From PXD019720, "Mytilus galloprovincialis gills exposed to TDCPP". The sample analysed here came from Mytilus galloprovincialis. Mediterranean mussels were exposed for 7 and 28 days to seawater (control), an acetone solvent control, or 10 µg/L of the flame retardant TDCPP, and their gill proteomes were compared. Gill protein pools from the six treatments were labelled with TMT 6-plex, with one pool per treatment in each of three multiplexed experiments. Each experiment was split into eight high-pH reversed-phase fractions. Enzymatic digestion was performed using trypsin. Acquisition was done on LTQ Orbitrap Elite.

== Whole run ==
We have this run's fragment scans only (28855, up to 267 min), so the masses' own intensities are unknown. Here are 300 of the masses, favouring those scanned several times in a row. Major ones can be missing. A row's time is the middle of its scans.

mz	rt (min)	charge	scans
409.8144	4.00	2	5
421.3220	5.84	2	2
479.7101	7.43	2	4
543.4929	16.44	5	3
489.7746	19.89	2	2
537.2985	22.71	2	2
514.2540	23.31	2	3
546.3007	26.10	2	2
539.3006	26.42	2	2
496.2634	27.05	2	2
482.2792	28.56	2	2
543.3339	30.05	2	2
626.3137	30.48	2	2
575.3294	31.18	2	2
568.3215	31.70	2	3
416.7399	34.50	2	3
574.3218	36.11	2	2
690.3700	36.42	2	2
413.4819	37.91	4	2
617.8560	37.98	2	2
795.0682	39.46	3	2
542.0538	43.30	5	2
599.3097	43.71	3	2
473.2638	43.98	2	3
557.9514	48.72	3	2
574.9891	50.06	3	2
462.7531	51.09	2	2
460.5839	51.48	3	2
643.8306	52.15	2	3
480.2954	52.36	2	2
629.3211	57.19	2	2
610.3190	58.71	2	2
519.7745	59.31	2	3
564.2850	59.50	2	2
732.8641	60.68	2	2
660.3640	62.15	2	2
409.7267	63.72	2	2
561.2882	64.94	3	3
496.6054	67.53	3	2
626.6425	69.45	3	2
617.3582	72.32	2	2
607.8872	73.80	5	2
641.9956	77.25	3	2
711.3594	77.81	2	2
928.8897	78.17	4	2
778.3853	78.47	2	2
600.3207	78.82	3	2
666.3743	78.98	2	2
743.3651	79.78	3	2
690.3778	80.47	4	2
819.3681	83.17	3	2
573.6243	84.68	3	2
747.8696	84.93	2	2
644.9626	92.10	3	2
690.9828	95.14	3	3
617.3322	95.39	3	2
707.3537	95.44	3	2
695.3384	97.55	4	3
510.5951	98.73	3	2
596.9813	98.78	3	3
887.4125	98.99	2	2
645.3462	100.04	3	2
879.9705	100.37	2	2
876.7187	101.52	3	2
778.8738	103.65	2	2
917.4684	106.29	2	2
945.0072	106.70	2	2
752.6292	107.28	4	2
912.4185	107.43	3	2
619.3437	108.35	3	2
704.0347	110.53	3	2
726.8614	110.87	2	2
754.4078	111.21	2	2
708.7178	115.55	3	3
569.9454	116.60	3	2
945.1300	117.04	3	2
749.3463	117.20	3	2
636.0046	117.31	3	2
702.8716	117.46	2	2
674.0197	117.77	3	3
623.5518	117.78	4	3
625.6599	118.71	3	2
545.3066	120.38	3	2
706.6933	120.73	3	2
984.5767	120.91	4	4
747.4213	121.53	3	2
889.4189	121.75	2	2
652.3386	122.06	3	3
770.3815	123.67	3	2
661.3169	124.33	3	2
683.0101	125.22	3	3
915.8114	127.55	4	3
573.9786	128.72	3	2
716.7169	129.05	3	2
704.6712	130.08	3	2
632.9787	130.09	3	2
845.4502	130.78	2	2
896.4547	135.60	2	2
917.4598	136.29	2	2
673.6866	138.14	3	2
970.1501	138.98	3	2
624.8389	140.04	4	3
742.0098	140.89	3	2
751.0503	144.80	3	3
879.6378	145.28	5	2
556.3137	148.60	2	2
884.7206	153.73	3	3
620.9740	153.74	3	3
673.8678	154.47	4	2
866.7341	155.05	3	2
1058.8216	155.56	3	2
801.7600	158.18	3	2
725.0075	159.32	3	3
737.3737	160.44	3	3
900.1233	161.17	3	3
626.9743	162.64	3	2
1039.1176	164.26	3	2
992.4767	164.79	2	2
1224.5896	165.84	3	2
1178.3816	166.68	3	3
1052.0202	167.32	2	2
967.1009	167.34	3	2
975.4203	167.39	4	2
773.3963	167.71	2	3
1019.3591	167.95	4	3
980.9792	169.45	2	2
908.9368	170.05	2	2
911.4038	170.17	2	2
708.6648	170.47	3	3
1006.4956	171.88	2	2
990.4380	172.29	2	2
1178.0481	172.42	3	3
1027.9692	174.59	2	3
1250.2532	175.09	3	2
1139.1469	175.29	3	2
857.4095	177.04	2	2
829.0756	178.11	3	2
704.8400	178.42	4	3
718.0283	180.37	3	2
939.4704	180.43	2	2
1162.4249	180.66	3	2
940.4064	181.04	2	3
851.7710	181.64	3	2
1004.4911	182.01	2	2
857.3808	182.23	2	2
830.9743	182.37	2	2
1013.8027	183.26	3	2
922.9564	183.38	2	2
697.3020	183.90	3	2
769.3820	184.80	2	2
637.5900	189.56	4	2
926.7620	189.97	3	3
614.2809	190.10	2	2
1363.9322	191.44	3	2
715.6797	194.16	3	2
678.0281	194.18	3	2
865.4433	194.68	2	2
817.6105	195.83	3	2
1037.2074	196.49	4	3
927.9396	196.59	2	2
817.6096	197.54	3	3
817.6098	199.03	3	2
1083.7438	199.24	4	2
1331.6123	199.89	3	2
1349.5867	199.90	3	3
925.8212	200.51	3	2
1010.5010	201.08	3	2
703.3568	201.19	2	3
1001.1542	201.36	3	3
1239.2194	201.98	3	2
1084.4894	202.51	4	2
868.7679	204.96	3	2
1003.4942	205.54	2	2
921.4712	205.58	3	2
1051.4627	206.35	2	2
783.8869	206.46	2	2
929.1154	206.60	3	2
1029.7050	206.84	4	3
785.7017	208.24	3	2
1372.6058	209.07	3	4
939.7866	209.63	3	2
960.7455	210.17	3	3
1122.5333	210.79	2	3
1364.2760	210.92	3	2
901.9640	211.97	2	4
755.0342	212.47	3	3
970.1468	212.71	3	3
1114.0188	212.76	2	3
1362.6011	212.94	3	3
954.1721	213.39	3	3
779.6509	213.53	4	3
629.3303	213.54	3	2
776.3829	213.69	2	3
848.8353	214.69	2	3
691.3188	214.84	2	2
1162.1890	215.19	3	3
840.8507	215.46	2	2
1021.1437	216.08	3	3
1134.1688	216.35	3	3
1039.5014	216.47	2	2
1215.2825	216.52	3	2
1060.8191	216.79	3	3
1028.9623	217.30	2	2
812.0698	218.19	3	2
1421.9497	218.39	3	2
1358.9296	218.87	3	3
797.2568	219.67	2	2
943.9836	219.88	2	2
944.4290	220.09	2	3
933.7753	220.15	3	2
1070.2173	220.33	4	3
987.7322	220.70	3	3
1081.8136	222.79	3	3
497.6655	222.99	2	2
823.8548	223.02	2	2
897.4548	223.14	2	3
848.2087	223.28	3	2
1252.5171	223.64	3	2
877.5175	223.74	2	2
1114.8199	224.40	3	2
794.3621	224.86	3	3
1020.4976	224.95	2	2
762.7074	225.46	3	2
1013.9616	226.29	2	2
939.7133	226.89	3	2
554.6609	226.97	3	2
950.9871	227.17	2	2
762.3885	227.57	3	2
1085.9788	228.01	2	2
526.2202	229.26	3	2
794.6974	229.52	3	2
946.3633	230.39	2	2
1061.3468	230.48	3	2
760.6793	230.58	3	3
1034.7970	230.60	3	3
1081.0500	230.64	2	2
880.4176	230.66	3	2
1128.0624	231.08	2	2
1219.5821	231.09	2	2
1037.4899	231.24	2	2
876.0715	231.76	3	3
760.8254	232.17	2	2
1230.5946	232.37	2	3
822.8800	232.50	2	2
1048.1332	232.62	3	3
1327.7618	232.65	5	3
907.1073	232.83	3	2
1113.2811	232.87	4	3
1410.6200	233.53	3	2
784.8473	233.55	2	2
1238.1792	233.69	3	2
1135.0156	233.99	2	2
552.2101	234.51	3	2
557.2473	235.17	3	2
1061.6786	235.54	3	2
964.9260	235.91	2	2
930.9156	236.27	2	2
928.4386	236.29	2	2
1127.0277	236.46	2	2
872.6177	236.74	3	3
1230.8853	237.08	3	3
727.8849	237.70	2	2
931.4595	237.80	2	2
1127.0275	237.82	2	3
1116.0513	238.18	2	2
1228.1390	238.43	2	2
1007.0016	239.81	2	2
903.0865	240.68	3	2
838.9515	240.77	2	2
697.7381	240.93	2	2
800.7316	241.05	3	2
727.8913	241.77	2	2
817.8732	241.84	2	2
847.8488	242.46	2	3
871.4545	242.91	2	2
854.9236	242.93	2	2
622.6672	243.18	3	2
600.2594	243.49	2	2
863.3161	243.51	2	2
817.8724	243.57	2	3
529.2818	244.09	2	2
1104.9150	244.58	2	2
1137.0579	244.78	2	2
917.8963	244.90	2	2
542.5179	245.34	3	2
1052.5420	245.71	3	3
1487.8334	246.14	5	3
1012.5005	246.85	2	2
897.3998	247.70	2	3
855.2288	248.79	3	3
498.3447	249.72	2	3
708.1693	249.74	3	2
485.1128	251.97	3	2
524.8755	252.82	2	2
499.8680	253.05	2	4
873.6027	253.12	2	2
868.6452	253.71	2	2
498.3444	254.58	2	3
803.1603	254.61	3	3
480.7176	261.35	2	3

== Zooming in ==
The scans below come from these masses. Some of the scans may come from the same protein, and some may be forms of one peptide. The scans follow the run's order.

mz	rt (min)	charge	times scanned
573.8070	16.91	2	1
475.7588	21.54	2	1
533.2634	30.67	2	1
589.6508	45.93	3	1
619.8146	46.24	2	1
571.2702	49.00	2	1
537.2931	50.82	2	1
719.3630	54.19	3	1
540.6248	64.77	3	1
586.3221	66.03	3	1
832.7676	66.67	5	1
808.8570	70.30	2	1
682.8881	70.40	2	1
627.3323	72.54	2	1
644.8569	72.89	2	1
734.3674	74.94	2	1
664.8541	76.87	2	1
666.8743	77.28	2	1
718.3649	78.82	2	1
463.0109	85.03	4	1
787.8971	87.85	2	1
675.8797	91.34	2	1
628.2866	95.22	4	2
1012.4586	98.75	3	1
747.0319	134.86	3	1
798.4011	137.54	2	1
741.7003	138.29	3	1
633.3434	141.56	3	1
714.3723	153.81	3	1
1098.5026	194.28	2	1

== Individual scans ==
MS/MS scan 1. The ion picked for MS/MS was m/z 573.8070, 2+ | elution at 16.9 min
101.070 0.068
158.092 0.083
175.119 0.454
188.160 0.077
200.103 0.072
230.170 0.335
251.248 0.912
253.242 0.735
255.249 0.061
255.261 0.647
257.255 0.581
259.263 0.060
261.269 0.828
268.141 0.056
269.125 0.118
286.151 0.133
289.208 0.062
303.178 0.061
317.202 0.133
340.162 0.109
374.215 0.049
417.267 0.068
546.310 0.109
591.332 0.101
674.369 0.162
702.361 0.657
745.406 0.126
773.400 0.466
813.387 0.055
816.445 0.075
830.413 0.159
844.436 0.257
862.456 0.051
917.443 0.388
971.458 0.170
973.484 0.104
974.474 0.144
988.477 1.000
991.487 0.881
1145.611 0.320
Sequences that fit:
- (tmt)-SQEQAAQR | 99%
Fragment annotation: 101.07 = immonium Q, 158.09 = y1-NH3, 175.12 = y1, 230.17 = tag ion, 286.15 = y2-NH3, 289.21 = a1, 303.18 = y2, 317.20 = b1, 374.22 = y3, 417.27 = a2, 546.31 = a3, 674.37 = a4, 702.36 = b4, 745.41 = a5, 773.40 = b5, 813.39 = y7-NH3, 816.45 = a6, 830.41 = y7, 844.44 = b6

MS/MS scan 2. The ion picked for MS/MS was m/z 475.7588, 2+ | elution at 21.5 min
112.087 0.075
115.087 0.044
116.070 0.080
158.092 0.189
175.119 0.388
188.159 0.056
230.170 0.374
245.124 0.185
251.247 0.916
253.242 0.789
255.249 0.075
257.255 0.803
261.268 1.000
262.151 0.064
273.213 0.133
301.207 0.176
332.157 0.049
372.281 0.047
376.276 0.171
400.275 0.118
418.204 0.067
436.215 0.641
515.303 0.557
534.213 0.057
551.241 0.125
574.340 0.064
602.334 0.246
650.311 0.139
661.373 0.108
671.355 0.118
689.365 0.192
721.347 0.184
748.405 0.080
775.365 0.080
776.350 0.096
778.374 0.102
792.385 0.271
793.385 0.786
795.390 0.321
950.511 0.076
Sequences that fit:
- (tmt)-AVDSSSR | 99%
Fragment annotation: 112.09 = immonium R-NH3, 158.09 = y1-NH3, 175.12 = y1, 230.17 = tag ion, 245.12 = y2-NH3, 262.15 = y2, 273.21 = a1, 301.21 = b1, 332.16 = y3-NH3, 372.28 = a2, 400.28 = b2, 418.20 = y4-H2O, 436.22 = y4, 515.30 = b3, 534.21 = y5-NH3, 551.24 = y5, 574.34 = a4, 602.33 = b4, 650.31 = y6, 661.37 = a5, 671.36 = b5-H2O, 689.37 = b5, 950.51 = precursor

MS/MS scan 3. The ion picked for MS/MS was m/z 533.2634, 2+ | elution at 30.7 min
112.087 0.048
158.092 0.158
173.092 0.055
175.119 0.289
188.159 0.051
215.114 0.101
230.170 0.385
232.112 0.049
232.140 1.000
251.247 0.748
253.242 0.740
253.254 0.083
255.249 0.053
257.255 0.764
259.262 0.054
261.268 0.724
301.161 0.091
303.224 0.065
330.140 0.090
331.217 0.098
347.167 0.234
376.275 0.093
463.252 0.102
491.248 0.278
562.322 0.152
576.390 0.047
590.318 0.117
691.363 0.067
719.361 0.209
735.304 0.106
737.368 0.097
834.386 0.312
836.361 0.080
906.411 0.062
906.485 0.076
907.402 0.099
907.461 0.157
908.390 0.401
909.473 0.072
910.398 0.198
Sequences that fit:
- (tmt)-TC(cam)VEN(deam)GR | 99%
Fragment annotation: 112.09 = immonium R-NH3, 158.09 = y1-NH3, 175.12 = y1, 215.11 = y2-NH3, 230.17 = tag ion, 232.14 = y2, 303.22 = a1, 330.14 = y3-NH3, 331.22 = b1, 347.17 = y3, 463.25 = a2, 491.25 = b2, 562.32 = a3, 590.32 = b3, 691.36 = a4, 719.36 = b4, 735.30 = y6, 834.39 = b5

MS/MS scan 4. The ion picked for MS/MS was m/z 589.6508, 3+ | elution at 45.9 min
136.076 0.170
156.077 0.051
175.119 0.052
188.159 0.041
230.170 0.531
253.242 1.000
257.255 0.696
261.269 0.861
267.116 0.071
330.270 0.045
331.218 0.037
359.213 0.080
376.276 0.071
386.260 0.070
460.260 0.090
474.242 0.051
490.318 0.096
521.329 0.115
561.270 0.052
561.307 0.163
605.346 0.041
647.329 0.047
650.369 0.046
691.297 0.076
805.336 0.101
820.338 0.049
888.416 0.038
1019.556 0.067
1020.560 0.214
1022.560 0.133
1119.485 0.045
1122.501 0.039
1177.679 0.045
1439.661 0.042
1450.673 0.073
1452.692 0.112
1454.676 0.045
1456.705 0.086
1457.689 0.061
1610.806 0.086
Sequences that fit:
- (tmt)-TDDEDK(tmt)DNK(tmt) | 90%
Fragment annotation: 230.17 = tag ion, 331.22 = b1, 376.28 = y1, 490.32 = y2, 561.27 = b3, 605.35 = y3, 805.34 = b5

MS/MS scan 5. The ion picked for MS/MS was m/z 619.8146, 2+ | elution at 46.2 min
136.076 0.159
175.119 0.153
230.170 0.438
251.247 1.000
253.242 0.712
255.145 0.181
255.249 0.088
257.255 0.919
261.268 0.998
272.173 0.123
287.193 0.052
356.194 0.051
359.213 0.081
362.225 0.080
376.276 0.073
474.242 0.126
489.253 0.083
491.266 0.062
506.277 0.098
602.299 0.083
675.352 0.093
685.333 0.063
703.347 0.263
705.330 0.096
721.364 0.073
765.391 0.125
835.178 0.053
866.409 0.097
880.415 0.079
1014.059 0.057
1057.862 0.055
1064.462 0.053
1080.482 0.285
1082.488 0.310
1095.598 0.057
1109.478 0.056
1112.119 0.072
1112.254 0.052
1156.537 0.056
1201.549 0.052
Sequences that fit:
- (tmt)-EDQTYTPR | 99%
Fragment annotation: 136.08 = immonium Y, 175.12 = y1, 230.17 = tag ion, 255.15 = y2-NH3, 272.17 = y2, 356.19 = y3-NH3, 359.21 = b1, 474.24 = b2, 602.30 = b3, 675.35 = a4, 685.33 = b4-H2O, 703.35 = b4, 765.39 = y6, 866.41 = b5, 880.42 = y7

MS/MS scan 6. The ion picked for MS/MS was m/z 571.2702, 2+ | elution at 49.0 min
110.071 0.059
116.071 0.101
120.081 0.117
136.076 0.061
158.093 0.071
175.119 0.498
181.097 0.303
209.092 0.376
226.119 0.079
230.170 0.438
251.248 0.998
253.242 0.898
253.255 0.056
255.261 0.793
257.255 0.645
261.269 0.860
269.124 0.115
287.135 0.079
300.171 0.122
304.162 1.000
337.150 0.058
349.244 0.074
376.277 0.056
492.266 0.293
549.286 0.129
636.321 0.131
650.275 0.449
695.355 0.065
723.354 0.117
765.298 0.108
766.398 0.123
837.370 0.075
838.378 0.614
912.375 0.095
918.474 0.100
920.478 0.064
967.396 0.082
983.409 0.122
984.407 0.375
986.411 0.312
Sequences that fit:
- (tmt)-FDGSSDER | 95%
Fragment annotation: 120.08 = immonium F, 158.09 = y1-NH3, 175.12 = y1, 230.17 = tag ion, 287.14 = y2-NH3, 304.16 = y2, 349.24 = a1, 492.27 = b2, 549.29 = b3, 636.32 = b4, 650.28 = y6, 695.36 = a5, 723.35 = b5, 765.30 = y7, 838.38 = b6

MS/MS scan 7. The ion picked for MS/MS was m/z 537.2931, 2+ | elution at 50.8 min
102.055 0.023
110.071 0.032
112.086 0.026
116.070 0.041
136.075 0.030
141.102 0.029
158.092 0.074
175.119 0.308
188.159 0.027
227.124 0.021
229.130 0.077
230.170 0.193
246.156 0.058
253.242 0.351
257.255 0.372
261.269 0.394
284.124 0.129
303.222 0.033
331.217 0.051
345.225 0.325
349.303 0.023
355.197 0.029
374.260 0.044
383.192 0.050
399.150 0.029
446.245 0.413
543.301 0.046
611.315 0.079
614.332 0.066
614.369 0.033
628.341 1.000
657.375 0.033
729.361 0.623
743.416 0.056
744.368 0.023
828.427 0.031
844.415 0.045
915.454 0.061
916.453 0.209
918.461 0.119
Sequences that fit:
- (tmt)-TDPADVAR | 99%
Fragment annotation: 112.09 = immonium R-NH3, 158.09 = y1-NH3, 175.12 = y1, 229.13 = y2-NH3, 230.17 = tag ion, 246.16 = y2, 284.12 = internal DPA, 303.22 = a1, 331.22 = b1, 345.23 = y3, 383.19 = internal PADV, 399.15 = internal DPAD, 446.25 = b2, 543.30 = b3, 611.32 = y6-NH3, 614.33 = b4, 628.34 = y6, 729.36 = b5, 828.43 = b6

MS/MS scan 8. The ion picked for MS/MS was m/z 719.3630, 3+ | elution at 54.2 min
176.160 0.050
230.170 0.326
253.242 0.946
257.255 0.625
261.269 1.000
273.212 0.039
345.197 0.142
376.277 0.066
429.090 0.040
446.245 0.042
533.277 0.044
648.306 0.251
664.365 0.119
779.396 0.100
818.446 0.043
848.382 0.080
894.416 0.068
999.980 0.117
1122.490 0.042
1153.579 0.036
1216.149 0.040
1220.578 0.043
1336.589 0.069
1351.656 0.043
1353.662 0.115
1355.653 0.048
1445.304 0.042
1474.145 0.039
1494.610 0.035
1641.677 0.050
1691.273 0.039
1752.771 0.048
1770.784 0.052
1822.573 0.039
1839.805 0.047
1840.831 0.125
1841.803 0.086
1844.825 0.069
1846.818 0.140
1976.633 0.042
Sequences that fit:
- (tmt)-DTSDAEGK(tmt)DDC(cam)QK(tmt) | 99%
Fragment annotation: 230.17 = tag ion, 345.20 = b1, 376.28 = y1, 446.25 = b2, 533.28 = b3, 648.31 = b4, 664.37 = y3, 779.40 = y4, 848.38 = b6, 894.42 = y5

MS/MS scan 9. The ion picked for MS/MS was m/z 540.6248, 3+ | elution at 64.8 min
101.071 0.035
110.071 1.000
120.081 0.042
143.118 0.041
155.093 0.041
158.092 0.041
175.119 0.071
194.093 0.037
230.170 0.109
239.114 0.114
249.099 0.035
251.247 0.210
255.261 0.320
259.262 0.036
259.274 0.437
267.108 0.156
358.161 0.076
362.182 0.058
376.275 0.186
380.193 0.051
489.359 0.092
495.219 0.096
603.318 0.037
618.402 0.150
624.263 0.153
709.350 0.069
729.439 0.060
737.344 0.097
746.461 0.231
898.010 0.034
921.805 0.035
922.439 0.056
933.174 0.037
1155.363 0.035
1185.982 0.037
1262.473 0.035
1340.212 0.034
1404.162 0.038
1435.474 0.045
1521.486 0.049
Sequences that fit:
- HEIDELHQEIK(tmt) | 99%
Fragment annotation: 101.07 = immonium Q, 110.07 = immonium H, 230.17 = tag ion, 239.11 = a2, 249.10 = b2-H2O, 267.11 = b2, 358.16 = internal EID, 362.18 = b3-H2O, 376.28 = y1, 380.19 = b3, 489.36 = y2, 495.22 = b4, 618.40 = y3, 624.26 = b5, 709.35 = a6, 729.44 = y4-NH3, 737.34 = b6, 746.46 = y4

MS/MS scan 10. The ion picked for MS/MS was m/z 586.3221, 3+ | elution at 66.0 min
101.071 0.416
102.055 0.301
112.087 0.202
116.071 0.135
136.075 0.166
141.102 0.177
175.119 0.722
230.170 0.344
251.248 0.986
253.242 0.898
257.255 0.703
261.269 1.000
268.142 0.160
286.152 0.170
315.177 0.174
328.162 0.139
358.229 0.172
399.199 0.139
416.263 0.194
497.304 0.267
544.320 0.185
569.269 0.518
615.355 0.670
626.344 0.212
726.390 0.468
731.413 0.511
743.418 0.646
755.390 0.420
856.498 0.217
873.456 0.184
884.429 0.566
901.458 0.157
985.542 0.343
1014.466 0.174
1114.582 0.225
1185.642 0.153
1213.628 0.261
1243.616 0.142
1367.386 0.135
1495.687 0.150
Sequences that fit:
- (tmt)-QREEEIQAQLQR | 99%
Fragment annotation: 101.07 = immonium Q, 102.06 = immonium E, 112.09 = immonium R-NH3, 175.12 = y1, 230.17 = tag ion, 286.15 = y2-NH3, 328.16 = internal QAQ, 358.23 = b1, 416.26 = y3, 497.30 = b2-NH3, 544.32 = y4, 615.36 = y5, 626.34 = b3-NH3, 726.39 = y6-NH3, 743.42 = y6, 755.39 = b4-NH3, 856.50 = y7, 873.46 = a5, 884.43 = b5-NH3, 901.46 = b5, 985.54 = y8, 1114.58 = y9, 1185.64 = a8, 1213.63 = b8, 1243.62 = y10

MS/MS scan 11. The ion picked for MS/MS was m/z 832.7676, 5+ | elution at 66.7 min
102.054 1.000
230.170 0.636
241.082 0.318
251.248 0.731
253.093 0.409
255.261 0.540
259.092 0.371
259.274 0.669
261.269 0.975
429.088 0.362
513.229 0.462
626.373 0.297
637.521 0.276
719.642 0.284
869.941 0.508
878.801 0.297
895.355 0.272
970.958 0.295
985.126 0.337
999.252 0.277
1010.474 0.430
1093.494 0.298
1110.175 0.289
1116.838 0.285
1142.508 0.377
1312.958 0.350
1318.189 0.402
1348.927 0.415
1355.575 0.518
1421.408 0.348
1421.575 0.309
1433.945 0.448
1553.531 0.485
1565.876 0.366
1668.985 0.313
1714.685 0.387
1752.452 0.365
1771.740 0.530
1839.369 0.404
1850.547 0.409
Sequences that fit: unknown

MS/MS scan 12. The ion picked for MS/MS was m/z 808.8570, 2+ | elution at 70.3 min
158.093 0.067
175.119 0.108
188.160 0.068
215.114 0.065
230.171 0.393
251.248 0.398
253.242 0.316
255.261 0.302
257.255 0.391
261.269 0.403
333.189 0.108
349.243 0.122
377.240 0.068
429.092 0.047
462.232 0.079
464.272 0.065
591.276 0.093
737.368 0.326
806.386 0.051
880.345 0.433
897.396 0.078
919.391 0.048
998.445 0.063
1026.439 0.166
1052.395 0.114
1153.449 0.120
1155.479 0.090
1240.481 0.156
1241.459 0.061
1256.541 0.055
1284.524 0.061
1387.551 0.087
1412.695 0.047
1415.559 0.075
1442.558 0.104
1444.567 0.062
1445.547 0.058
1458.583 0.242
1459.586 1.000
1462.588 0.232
Sequences that fit:
- (tmt)-FSTGDC(cam)EEETGR | 99%
Fragment annotation: 158.09 = y1-NH3, 175.12 = y1, 215.11 = y2-NH3, 230.17 = tag ion, 333.19 = y3, 349.24 = a1, 377.24 = b1, 462.23 = y4, 464.27 = b2, 591.28 = y5, 737.37 = b5, 880.35 = y7, 897.40 = b6, 998.45 = a7, 1026.44 = b7, 1052.40 = y9, 1153.45 = y10, 1155.48 = b8, 1240.48 = y11, 1284.52 = b9

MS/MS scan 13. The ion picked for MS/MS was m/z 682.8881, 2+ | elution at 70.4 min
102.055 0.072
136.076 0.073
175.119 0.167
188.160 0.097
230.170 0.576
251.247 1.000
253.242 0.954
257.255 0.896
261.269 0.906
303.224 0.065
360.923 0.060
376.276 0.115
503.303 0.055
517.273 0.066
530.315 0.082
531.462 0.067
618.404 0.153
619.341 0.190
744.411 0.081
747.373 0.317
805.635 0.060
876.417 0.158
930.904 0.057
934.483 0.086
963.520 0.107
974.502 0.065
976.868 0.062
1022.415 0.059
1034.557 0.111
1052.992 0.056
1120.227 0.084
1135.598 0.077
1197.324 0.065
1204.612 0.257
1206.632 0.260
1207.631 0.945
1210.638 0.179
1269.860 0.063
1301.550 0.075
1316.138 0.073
Sequences that fit:
- (tmt)-TATEDEIK(tmt) | 90%
Fragment annotation: 102.06 = immonium E, 230.17 = tag ion, 303.22 = a1, 376.28 = y1, 503.30 = b3, 618.40 = y3, 747.37 = b5, 876.42 = b6, 963.52 = y6, 1034.56 = y7

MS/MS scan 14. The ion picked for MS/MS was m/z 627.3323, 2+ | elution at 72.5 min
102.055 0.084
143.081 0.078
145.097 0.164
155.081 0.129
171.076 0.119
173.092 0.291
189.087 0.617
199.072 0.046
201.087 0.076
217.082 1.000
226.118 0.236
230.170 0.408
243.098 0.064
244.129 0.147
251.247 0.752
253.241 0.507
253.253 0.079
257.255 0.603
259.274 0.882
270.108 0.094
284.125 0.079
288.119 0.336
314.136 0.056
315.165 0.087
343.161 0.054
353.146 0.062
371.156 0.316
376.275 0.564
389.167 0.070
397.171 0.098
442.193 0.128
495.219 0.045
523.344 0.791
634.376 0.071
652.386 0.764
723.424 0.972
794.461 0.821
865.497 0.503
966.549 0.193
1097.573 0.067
Sequences that fit:
- SEATAAAEFK(tmt) | 99%
Fragment annotation: 102.06 = immonium E, 143.08 = internal AA, 145.10 = internal AT-CO, 155.08 = internal AT-H2O, 173.09 = internal AT, 189.09 = a2, 199.07 = b2-H2O, 201.09 = internal EA, 217.08 = b2, 226.12 = internal ATA-H2O, 230.17 = tag ion, 244.13 = internal ATA, 270.11 = b3-H2O, 288.12 = b3, 315.17 = internal ATAA, 343.16 = internal AAAE, 371.16 = b4-H2O, 376.28 = y1, 389.17 = b4, 442.19 = b5-H2O, 523.34 = y2, 634.38 = y3-H2O, 652.39 = y3, 723.42 = y4, 794.46 = y5, 865.50 = y6, 966.55 = y7

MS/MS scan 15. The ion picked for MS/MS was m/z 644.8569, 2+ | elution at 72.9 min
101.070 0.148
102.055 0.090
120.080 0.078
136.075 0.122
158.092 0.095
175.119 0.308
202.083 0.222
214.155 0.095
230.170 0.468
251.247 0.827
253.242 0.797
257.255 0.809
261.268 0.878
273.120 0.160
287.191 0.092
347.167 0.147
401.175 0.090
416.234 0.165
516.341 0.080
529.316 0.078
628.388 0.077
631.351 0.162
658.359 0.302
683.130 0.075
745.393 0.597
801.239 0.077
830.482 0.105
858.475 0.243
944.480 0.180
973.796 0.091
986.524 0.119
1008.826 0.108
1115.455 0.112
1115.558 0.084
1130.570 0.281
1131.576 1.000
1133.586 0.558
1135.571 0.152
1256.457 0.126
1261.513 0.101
Sequences that fit:
- (tmt)-GEIESLQQR | 95%
Fragment annotation: 101.07 = immonium Q, 102.06 = immonium E, 158.09 = y1-NH3, 175.12 = y1, 230.17 = tag ion, 287.19 = b1, 416.23 = b2, 529.32 = b3, 631.35 = y5, 658.36 = b4, 745.39 = b5, 830.48 = a6, 858.48 = b6

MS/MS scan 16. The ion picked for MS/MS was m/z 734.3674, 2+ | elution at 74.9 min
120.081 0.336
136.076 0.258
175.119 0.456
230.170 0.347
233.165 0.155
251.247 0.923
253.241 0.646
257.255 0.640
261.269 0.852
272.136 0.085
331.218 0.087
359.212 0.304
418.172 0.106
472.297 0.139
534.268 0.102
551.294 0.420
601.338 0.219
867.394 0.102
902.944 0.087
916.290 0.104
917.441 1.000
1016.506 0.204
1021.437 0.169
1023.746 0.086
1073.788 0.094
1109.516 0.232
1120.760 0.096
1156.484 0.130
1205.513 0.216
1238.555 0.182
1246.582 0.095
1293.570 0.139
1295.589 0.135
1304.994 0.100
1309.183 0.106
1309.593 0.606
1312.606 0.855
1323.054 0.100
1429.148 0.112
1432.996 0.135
Sequences that fit:
- (tmt)-ELENSDVYNR | 85%
Fragment annotation: 136.08 = immonium Y, 175.12 = y1, 230.17 = tag ion, 272.14 = y2-NH3, 331.22 = a1, 359.21 = b1, 472.30 = b2, 534.27 = y4-NH3, 551.29 = y4, 601.34 = b3, 867.39 = y7, 917.44 = b6, 1016.51 = b7, 1109.52 = y9

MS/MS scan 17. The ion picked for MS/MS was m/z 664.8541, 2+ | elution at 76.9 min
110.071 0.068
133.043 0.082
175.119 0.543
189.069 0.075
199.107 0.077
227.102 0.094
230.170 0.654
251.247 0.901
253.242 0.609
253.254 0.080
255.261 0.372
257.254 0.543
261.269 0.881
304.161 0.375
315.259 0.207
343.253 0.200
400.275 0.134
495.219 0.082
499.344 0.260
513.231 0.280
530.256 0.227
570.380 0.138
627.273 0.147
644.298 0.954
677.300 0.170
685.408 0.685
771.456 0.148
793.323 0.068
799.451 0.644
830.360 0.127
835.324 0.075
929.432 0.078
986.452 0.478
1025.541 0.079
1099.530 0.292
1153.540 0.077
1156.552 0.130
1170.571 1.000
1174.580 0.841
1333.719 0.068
Sequences that fit:
- (tmt)-LGVADNPEER | 99%
Fragment annotation: 175.12 = y1, 199.11 = internal PE-CO, 227.10 = internal PE, 230.17 = tag ion, 304.16 = y2, 315.26 = a1, 343.25 = b1, 400.28 = b2, 499.34 = b3, 513.23 = y4-NH3, 530.26 = y4, 570.38 = b4, 627.27 = y5-NH3, 644.30 = y5, 685.41 = b5, 771.46 = a6, 799.45 = b6, 830.36 = y7, 929.43 = y8, 986.45 = y9, 1025.54 = b8

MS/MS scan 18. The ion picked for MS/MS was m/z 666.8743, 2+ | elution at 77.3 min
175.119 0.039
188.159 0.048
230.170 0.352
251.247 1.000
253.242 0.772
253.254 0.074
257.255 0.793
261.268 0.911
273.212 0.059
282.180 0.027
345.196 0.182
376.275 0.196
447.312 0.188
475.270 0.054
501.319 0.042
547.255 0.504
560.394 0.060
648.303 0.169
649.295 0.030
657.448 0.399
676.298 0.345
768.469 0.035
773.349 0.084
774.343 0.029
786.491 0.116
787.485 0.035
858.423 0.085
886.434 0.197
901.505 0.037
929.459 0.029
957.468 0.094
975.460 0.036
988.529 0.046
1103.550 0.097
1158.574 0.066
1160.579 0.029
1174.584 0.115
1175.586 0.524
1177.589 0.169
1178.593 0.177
Sequences that fit:
- (tmt)-DSDEPLAK(tmt) | 99%
Fragment annotation: 230.17 = tag ion, 282.18 = internal PLA, 345.20 = b1, 376.28 = y1, 447.31 = y2, 547.26 = b3, 560.39 = y3, 648.30 = a4, 657.45 = y4, 676.30 = b4, 773.35 = b5, 786.49 = y5, 886.43 = b6, 957.47 = b7

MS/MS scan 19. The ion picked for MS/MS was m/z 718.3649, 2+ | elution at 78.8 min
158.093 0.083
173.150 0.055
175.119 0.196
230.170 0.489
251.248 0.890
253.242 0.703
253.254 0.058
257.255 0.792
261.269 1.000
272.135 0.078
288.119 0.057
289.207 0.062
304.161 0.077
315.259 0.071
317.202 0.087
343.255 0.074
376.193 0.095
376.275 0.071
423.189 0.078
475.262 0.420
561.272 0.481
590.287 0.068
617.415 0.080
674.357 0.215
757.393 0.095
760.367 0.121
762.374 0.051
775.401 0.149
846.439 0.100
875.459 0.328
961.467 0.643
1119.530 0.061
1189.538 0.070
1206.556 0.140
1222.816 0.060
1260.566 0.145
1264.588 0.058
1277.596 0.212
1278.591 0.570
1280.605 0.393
Sequences that fit:
- (tmt)-SEDLTADVSNR | 99%
Fragment annotation: 158.09 = y1-NH3, 175.12 = y1, 230.17 = tag ion, 272.14 = y2-NH3, 288.12 = internal TAD, 289.21 = a1, 317.20 = b1, 376.19 = y3, 475.26 = y4, 561.27 = b3, 590.29 = y5, 674.36 = b4, 757.39 = b5-H2O, 762.37 = y7, 775.40 = b5, 846.44 = b6, 875.46 = y8, 961.47 = b7, 1119.53 = y10

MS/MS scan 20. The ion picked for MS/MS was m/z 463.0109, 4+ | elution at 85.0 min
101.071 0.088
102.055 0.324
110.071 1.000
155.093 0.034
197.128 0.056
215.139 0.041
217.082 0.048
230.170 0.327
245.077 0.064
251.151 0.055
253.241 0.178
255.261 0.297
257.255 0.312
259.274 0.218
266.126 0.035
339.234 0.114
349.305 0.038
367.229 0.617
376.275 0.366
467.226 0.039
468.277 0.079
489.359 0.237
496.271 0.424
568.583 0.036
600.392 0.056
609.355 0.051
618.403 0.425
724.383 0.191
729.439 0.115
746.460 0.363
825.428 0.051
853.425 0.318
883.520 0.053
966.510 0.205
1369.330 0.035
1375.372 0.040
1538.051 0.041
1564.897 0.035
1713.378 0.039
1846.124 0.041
Compared with scan 9, this peptide measures about 229.16 Da heavier. Recurring here: scan 9's y1, y2, y3 and y4. Shifted by that mass: scan 9's b2 to 496.27, b3 to 609.36, b4 to 724.38, b5 to 853.43, b6 to 966.51.
Sequences that fit:
- (tmt)-HEIDELHQEIK(tmt) | 99%
Fragment annotation: 101.07 = immonium Q, 102.06 = immonium E, 110.07 = immonium H, 217.08 = internal DE-CO, 230.17 = tag ion, 245.08 = internal DE, 251.15 = internal LH, 266.13 = internal HQ, 339.23 = a1, 367.23 = b1, 376.28 = y1, 468.28 = a2, 489.36 = y2, 496.27 = b2, 600.39 = y3-H2O, 609.36 = b3, 618.40 = y3, 724.38 = b4, 729.44 = y4-NH3, 746.46 = y4, 825.43 = a5, 853.43 = b5, 883.52 = y5, 966.51 = b6

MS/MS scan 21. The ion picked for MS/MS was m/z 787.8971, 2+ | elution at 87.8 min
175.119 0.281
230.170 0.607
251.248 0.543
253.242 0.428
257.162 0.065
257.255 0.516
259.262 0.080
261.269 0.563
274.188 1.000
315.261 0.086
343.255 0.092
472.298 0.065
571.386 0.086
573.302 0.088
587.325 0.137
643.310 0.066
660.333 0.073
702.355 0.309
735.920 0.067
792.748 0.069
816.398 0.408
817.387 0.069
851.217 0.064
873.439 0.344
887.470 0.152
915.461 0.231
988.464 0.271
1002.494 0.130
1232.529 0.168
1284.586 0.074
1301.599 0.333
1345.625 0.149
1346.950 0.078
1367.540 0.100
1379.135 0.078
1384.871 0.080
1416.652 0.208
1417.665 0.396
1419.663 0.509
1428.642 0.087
Sequences that fit:
- (tmt)-IEDDNVSPSDVR | 99%
Fragment annotation: 175.12 = y1, 230.17 = tag ion, 257.16 = y2-NH3, 274.19 = y2, 315.26 = a1, 343.26 = b1, 472.30 = b2, 573.30 = y5, 587.33 = b3, 643.31 = y6-NH3, 660.33 = y6, 702.36 = b4, 816.40 = b5, 873.44 = y8, 887.47 = a6, 915.46 = b6, 988.46 = y9, 1002.49 = b7, 1232.53 = y11, 1284.59 = b10-NH3, 1301.60 = b10

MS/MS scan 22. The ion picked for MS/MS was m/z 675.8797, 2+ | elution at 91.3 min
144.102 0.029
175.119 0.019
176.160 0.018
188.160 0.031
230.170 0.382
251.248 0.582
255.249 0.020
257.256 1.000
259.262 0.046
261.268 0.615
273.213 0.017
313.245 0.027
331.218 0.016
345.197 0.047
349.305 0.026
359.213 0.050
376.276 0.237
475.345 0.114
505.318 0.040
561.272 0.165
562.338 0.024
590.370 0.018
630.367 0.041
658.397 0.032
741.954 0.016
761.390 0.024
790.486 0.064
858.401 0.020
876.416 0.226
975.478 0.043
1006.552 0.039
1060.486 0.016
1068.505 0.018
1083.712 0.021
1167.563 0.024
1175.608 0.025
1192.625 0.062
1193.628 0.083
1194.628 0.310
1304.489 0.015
Sequences that fit:
- (tmt)-DTDLSDVK(tmt) | 70%
Fragment annotation: 230.17 = tag ion, 345.20 = b1, 376.28 = y1, 475.35 = y2, 561.27 = b3, 590.37 = y3, 761.39 = b5, 790.49 = y5, 858.40 = b6-H2O, 876.42 = b6, 975.48 = b7, 1006.55 = y7

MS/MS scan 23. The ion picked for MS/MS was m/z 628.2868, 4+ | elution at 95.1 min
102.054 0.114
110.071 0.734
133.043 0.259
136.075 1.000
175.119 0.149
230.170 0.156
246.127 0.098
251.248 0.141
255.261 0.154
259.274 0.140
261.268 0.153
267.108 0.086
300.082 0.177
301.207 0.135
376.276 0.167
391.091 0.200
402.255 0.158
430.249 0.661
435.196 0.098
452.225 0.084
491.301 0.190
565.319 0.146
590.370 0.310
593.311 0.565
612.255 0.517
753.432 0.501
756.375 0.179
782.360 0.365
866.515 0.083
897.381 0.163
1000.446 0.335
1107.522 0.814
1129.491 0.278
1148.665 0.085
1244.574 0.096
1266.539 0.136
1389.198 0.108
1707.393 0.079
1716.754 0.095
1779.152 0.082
Sequences that fit:
- (tmt)-AEYYEDEHHPIDGIC(cam)NYR | 99%
Fragment annotation: 102.05 = immonium E, 110.07 = immonium H, 133.04 = immonium C(cam), 136.08 = immonium Y, 175.12 = y1, 230.17 = tag ion, 267.11 = internal EH, 301.21 = b1, 402.26 = a2, 430.25 = b2, 435.20 = y3-NH3, 452.23 = y3, 565.32 = a3, 593.31 = b3, 612.26 = y4, 756.38 = b4, 782.36 = y6, 897.38 = y7, 1000.45 = b6, 1107.52 = y9, 1129.49 = b7, 1244.57 = y10, 1266.54 = b8

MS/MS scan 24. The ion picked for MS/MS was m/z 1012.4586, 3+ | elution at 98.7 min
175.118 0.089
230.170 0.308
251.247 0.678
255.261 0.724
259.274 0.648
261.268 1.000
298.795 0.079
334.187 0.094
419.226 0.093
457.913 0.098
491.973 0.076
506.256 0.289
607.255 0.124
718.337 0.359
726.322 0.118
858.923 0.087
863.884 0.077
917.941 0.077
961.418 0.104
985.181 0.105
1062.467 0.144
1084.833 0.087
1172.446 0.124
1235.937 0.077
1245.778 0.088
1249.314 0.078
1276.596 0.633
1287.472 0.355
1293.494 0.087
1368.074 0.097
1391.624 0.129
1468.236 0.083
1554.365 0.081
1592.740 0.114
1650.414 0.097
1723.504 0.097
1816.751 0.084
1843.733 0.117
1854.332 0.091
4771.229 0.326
Sequences that fit:
- (tmt)-GC(cam)C(cam)FSSEDDK(tmt)DTLTNEPDETTR | 90%
Fragment annotation: 175.12 = y1, 230.17 = tag ion, 419.23 = a2, 506.26 = y4, 607.26 = b3, 718.34 = y6, 961.42 = y8, 1062.47 = y9, 1172.45 = b8, 1276.60 = y11, 1287.47 = b9, 1391.62 = y12

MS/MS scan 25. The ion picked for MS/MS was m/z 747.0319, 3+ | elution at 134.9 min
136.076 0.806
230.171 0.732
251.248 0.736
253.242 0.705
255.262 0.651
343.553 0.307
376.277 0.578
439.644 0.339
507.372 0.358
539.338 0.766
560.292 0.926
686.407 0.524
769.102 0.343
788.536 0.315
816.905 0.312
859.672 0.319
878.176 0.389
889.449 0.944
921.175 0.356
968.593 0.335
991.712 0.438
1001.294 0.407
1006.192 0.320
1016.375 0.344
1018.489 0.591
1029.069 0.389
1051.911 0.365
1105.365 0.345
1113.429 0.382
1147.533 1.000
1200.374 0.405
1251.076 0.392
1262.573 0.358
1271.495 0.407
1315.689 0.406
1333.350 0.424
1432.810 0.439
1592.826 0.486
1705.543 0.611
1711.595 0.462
Sequences that fit:
- (tmt)-QSDITDEEYNEFYK(tmt) | 99%
Fragment annotation: 136.08 = immonium Y, 230.17 = tag ion, 376.28 = y1, 539.34 = y2, 560.29 = b3, 686.41 = y3, 889.45 = b6, 1018.49 = b7, 1147.53 = b8

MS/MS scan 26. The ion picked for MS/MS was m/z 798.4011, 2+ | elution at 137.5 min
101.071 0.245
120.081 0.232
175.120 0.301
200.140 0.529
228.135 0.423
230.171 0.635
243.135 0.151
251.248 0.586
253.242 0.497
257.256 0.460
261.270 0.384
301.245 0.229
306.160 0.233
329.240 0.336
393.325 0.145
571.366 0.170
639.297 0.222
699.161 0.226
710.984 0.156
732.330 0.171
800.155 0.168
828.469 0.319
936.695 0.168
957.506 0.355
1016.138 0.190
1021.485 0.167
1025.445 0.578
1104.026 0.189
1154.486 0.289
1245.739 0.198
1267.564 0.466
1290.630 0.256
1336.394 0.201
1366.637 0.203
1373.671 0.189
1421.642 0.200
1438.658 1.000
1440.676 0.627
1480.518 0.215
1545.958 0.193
Sequences that fit:
- (tmt)-VLEAGEEFGEMR | 99%
Fragment annotation: 120.08 = immonium F, 175.12 = y1, 230.17 = tag ion, 301.25 = a1, 306.16 = y2, 329.24 = b1, 571.37 = b3, 639.30 = y5, 828.47 = b6, 957.51 = b7, 1025.45 = y9, 1154.49 = y10, 1267.56 = y11, 1290.63 = b10

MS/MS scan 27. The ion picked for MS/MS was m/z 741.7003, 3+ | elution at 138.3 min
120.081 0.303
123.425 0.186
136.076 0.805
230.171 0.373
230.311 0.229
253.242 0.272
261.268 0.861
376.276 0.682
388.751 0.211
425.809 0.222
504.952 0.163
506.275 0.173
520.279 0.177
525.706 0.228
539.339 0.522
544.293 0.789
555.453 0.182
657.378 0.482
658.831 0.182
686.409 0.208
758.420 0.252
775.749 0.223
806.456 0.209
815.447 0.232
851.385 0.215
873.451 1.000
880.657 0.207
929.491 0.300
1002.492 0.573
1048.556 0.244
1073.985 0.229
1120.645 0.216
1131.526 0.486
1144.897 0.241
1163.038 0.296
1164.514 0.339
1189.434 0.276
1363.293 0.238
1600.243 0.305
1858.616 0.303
Sequences that fit:
- (tmt)-QADITDEEYNEFYK(tmt) | 99%
Fragment annotation: 120.08 = immonium F, 136.08 = immonium Y, 230.17 = tag ion, 376.28 = y1, 539.34 = y2, 544.29 = b3, 657.38 = b4, 686.41 = y3, 758.42 = b5, 815.45 = y4, 873.45 = b6, 929.49 = y5, 1002.49 = b7, 1131.53 = b8

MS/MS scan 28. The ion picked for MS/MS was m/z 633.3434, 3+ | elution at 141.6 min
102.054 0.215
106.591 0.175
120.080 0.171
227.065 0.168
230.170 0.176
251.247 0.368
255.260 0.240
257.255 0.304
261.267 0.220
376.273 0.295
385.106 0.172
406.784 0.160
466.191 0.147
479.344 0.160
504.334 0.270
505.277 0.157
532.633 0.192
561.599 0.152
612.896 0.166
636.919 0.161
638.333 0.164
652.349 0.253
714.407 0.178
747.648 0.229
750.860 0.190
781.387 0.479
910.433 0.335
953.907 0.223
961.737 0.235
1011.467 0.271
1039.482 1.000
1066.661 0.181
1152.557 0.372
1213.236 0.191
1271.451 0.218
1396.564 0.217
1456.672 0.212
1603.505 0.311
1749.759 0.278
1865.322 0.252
Sequences that fit:
- (tmt)-STSFEEEIIEQK(tmt) | 99%
Fragment annotation: 102.05 = immonium E, 120.08 = immonium F, 230.17 = tag ion, 376.27 = y1, 504.33 = y2, 505.28 = b3, 652.35 = b4, 781.39 = b5, 910.43 = b6, 1039.48 = b7, 1152.56 = b8

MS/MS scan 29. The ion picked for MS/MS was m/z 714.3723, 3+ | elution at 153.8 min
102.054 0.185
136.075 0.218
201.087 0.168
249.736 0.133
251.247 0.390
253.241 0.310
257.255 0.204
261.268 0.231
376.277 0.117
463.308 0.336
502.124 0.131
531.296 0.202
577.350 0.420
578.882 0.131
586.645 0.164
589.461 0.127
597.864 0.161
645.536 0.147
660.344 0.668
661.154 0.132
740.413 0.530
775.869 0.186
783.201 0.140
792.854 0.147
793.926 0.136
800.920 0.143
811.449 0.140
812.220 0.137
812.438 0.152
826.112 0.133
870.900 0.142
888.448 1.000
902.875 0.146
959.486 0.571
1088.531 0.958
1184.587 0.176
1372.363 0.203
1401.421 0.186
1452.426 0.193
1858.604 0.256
Sequences that fit:
- (tmt)-TAEELDAELEAYNSK(tmt) | 99%
Fragment annotation: 102.05 = immonium E, 136.08 = immonium Y, 201.09 = internal AE, 376.28 = y1, 463.31 = y2, 531.30 = b3, 577.35 = y3, 660.34 = b4, 740.41 = y4, 811.45 = y5, 888.45 = b6, 959.49 = b7, 1088.53 = b8

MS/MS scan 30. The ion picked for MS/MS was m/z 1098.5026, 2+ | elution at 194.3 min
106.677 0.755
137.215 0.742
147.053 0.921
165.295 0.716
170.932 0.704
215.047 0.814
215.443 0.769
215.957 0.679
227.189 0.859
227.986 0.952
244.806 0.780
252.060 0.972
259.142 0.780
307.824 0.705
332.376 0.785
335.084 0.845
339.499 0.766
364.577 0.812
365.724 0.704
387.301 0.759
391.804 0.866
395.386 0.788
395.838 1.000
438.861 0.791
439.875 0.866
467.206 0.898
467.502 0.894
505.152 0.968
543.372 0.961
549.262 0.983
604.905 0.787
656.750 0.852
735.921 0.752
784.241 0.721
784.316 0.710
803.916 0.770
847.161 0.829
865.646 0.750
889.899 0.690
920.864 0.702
Sequences that fit: unassigned

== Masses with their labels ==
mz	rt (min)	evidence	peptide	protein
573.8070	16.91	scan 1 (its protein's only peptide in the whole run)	(tmt)-SQEQAAQR	Ubiquilin-4 (A0A8B6EZ75) (rests on one peptide)
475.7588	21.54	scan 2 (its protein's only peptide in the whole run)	(tmt)-AVDSSSR	Transcription elongation regulator 1 (A0A8B6FQY8) (rests on one peptide)
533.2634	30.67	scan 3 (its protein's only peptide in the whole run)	(tmt)-TC(cam)VEN(deam)GR	Uncharacterized protein (A0A8B6F2W4) (rests on one peptide)
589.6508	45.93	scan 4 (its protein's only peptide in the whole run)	(tmt)-TDDEDK(tmt)DNK(tmt)	Apextrin C-terminal domain-containing protein (A0A8B6EPD9) (rests on one peptide)
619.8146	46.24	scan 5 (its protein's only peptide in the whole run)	(tmt)-EDQTYTPR	RRM domain-containing protein (A0A8B6ELI7) (rests on one peptide)
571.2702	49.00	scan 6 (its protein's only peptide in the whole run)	(tmt)-FDGSSDER	Ig-like domain-containing protein (A0A8B6GQQ8) (rests on one peptide)
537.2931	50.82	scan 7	(tmt)-TDPADVAR	phosphoenolpyruvate carboxykinase (GTP) (A0A8B6CG53)
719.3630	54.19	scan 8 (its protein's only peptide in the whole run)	(tmt)-DTSDAEGK(tmt)DDC(cam)QK(tmt)	Protein sleepless (A0A8B6FX44) (rests on one peptide)
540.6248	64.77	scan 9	HEIDELHQEIK(tmt)	MgC1q6
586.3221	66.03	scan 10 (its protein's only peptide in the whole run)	(tmt)-QREEEIQAQLQR	EDR1/CTR1/ARMC3-like peptidase-like domain-containing protein (A0A8B6FWK6) (rests on one peptide)
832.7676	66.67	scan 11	not assigned	-
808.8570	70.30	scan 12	(tmt)-FSTGDC(cam)EEETGR	Laminin, alpha 3/5 (A0A8B6G9Q8)
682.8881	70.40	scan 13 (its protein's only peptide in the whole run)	(tmt)-TATEDEIK(tmt)	DnaJ homolog subfamily B member 5 (A0A8B6FT00) (rests on one peptide)
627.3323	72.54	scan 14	SEATAAAEFK(tmt)	phosphoenolpyruvate carboxykinase (GTP) (A0A8B6CG53)
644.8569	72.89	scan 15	(tmt)-GEIESLQQR	Golgin subfamily B member 1 (A0A8B6HT29)
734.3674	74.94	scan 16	(tmt)-ELENSDVYNR	Dynein heavy chain, axonemal (A0A8B6GK18)
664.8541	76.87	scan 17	(tmt)-LGVADNPEER	Calpain-5 (A0A8B6C5I5)
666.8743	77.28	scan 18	(tmt)-DSDEPLAK(tmt)	Heat shock protein 90kDa beta (A0A8B6BR27)
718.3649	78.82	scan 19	(tmt)-SEDLTADVSNR	Golgin subfamily B member 1 (A0A8B6HT29)
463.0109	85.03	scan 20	(tmt)-HEIDELHQEIK(tmt)	MgC1q6
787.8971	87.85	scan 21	(tmt)-IEDDNVSPSDVR	Filamin (A0A8B6DL76)
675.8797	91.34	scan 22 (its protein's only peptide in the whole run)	(tmt)-DTDLSDVK(tmt) (uncertain)	Uncharacterized protein (A0A8B6FV59), if the peptide is right (rests on one peptide)
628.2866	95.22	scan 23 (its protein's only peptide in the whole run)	(tmt)-AEYYEDEHHPIDGIC(cam)NYR	Uncharacterized protein (A0A8B6GUH6) (rests on one peptide)
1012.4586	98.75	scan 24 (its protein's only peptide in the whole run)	(tmt)-GC(cam)C(cam)FSSEDDK(tmt)DTLTNEPDETTR	Ragulator complex protein LAMTOR1 (A0A8B6EZ48) (rests on one peptide)
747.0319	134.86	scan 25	(tmt)-QSDITDEEYNEFYK(tmt)	Heat shock protein 90kDa beta (A0A8B6BR27)
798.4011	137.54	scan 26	(tmt)-VLEAGEEFGEMR	DUF4200 domain-containing protein (A0A8B6HP77)
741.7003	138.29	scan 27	(tmt)-QADITDEEYNEFYK(tmt)	a variant or close relative of Heat shock protein 90kDa beta (A0A8B6BR27)
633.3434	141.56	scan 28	(tmt)-STSFEEEIIEQK(tmt)	Golgin subfamily B member 1 (A0A8B6HT29)
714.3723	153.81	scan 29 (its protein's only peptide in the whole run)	(tmt)-TAEELDAELEAYNSK(tmt)	THO complex subunit 4 (A0A8B6CH34) (rests on one peptide)
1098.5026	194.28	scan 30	not assigned	-

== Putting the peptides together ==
- Scans 7 and 14: 2 peptides of phosphoenolpyruvate carboxykinase (GTP) (MGAL_10B018446, A0A8B6CG53). These scans cover residues 101-108 and 485-494 of its 646 residues.
- Scans 15, 19 and 28: 3 peptides of Golgin subfamily B member 1 (MGAL_10B045670, A0A8B6HT29). These scans cover residues 267-277, 1632-1643 and 1763-1771 of its 2251 residues.
- Scans 18, 25 and 27: 3 peptides of Heat shock protein 90kDa beta (MGAL_10B072105, A0A8B6BR27) or of its close relatives.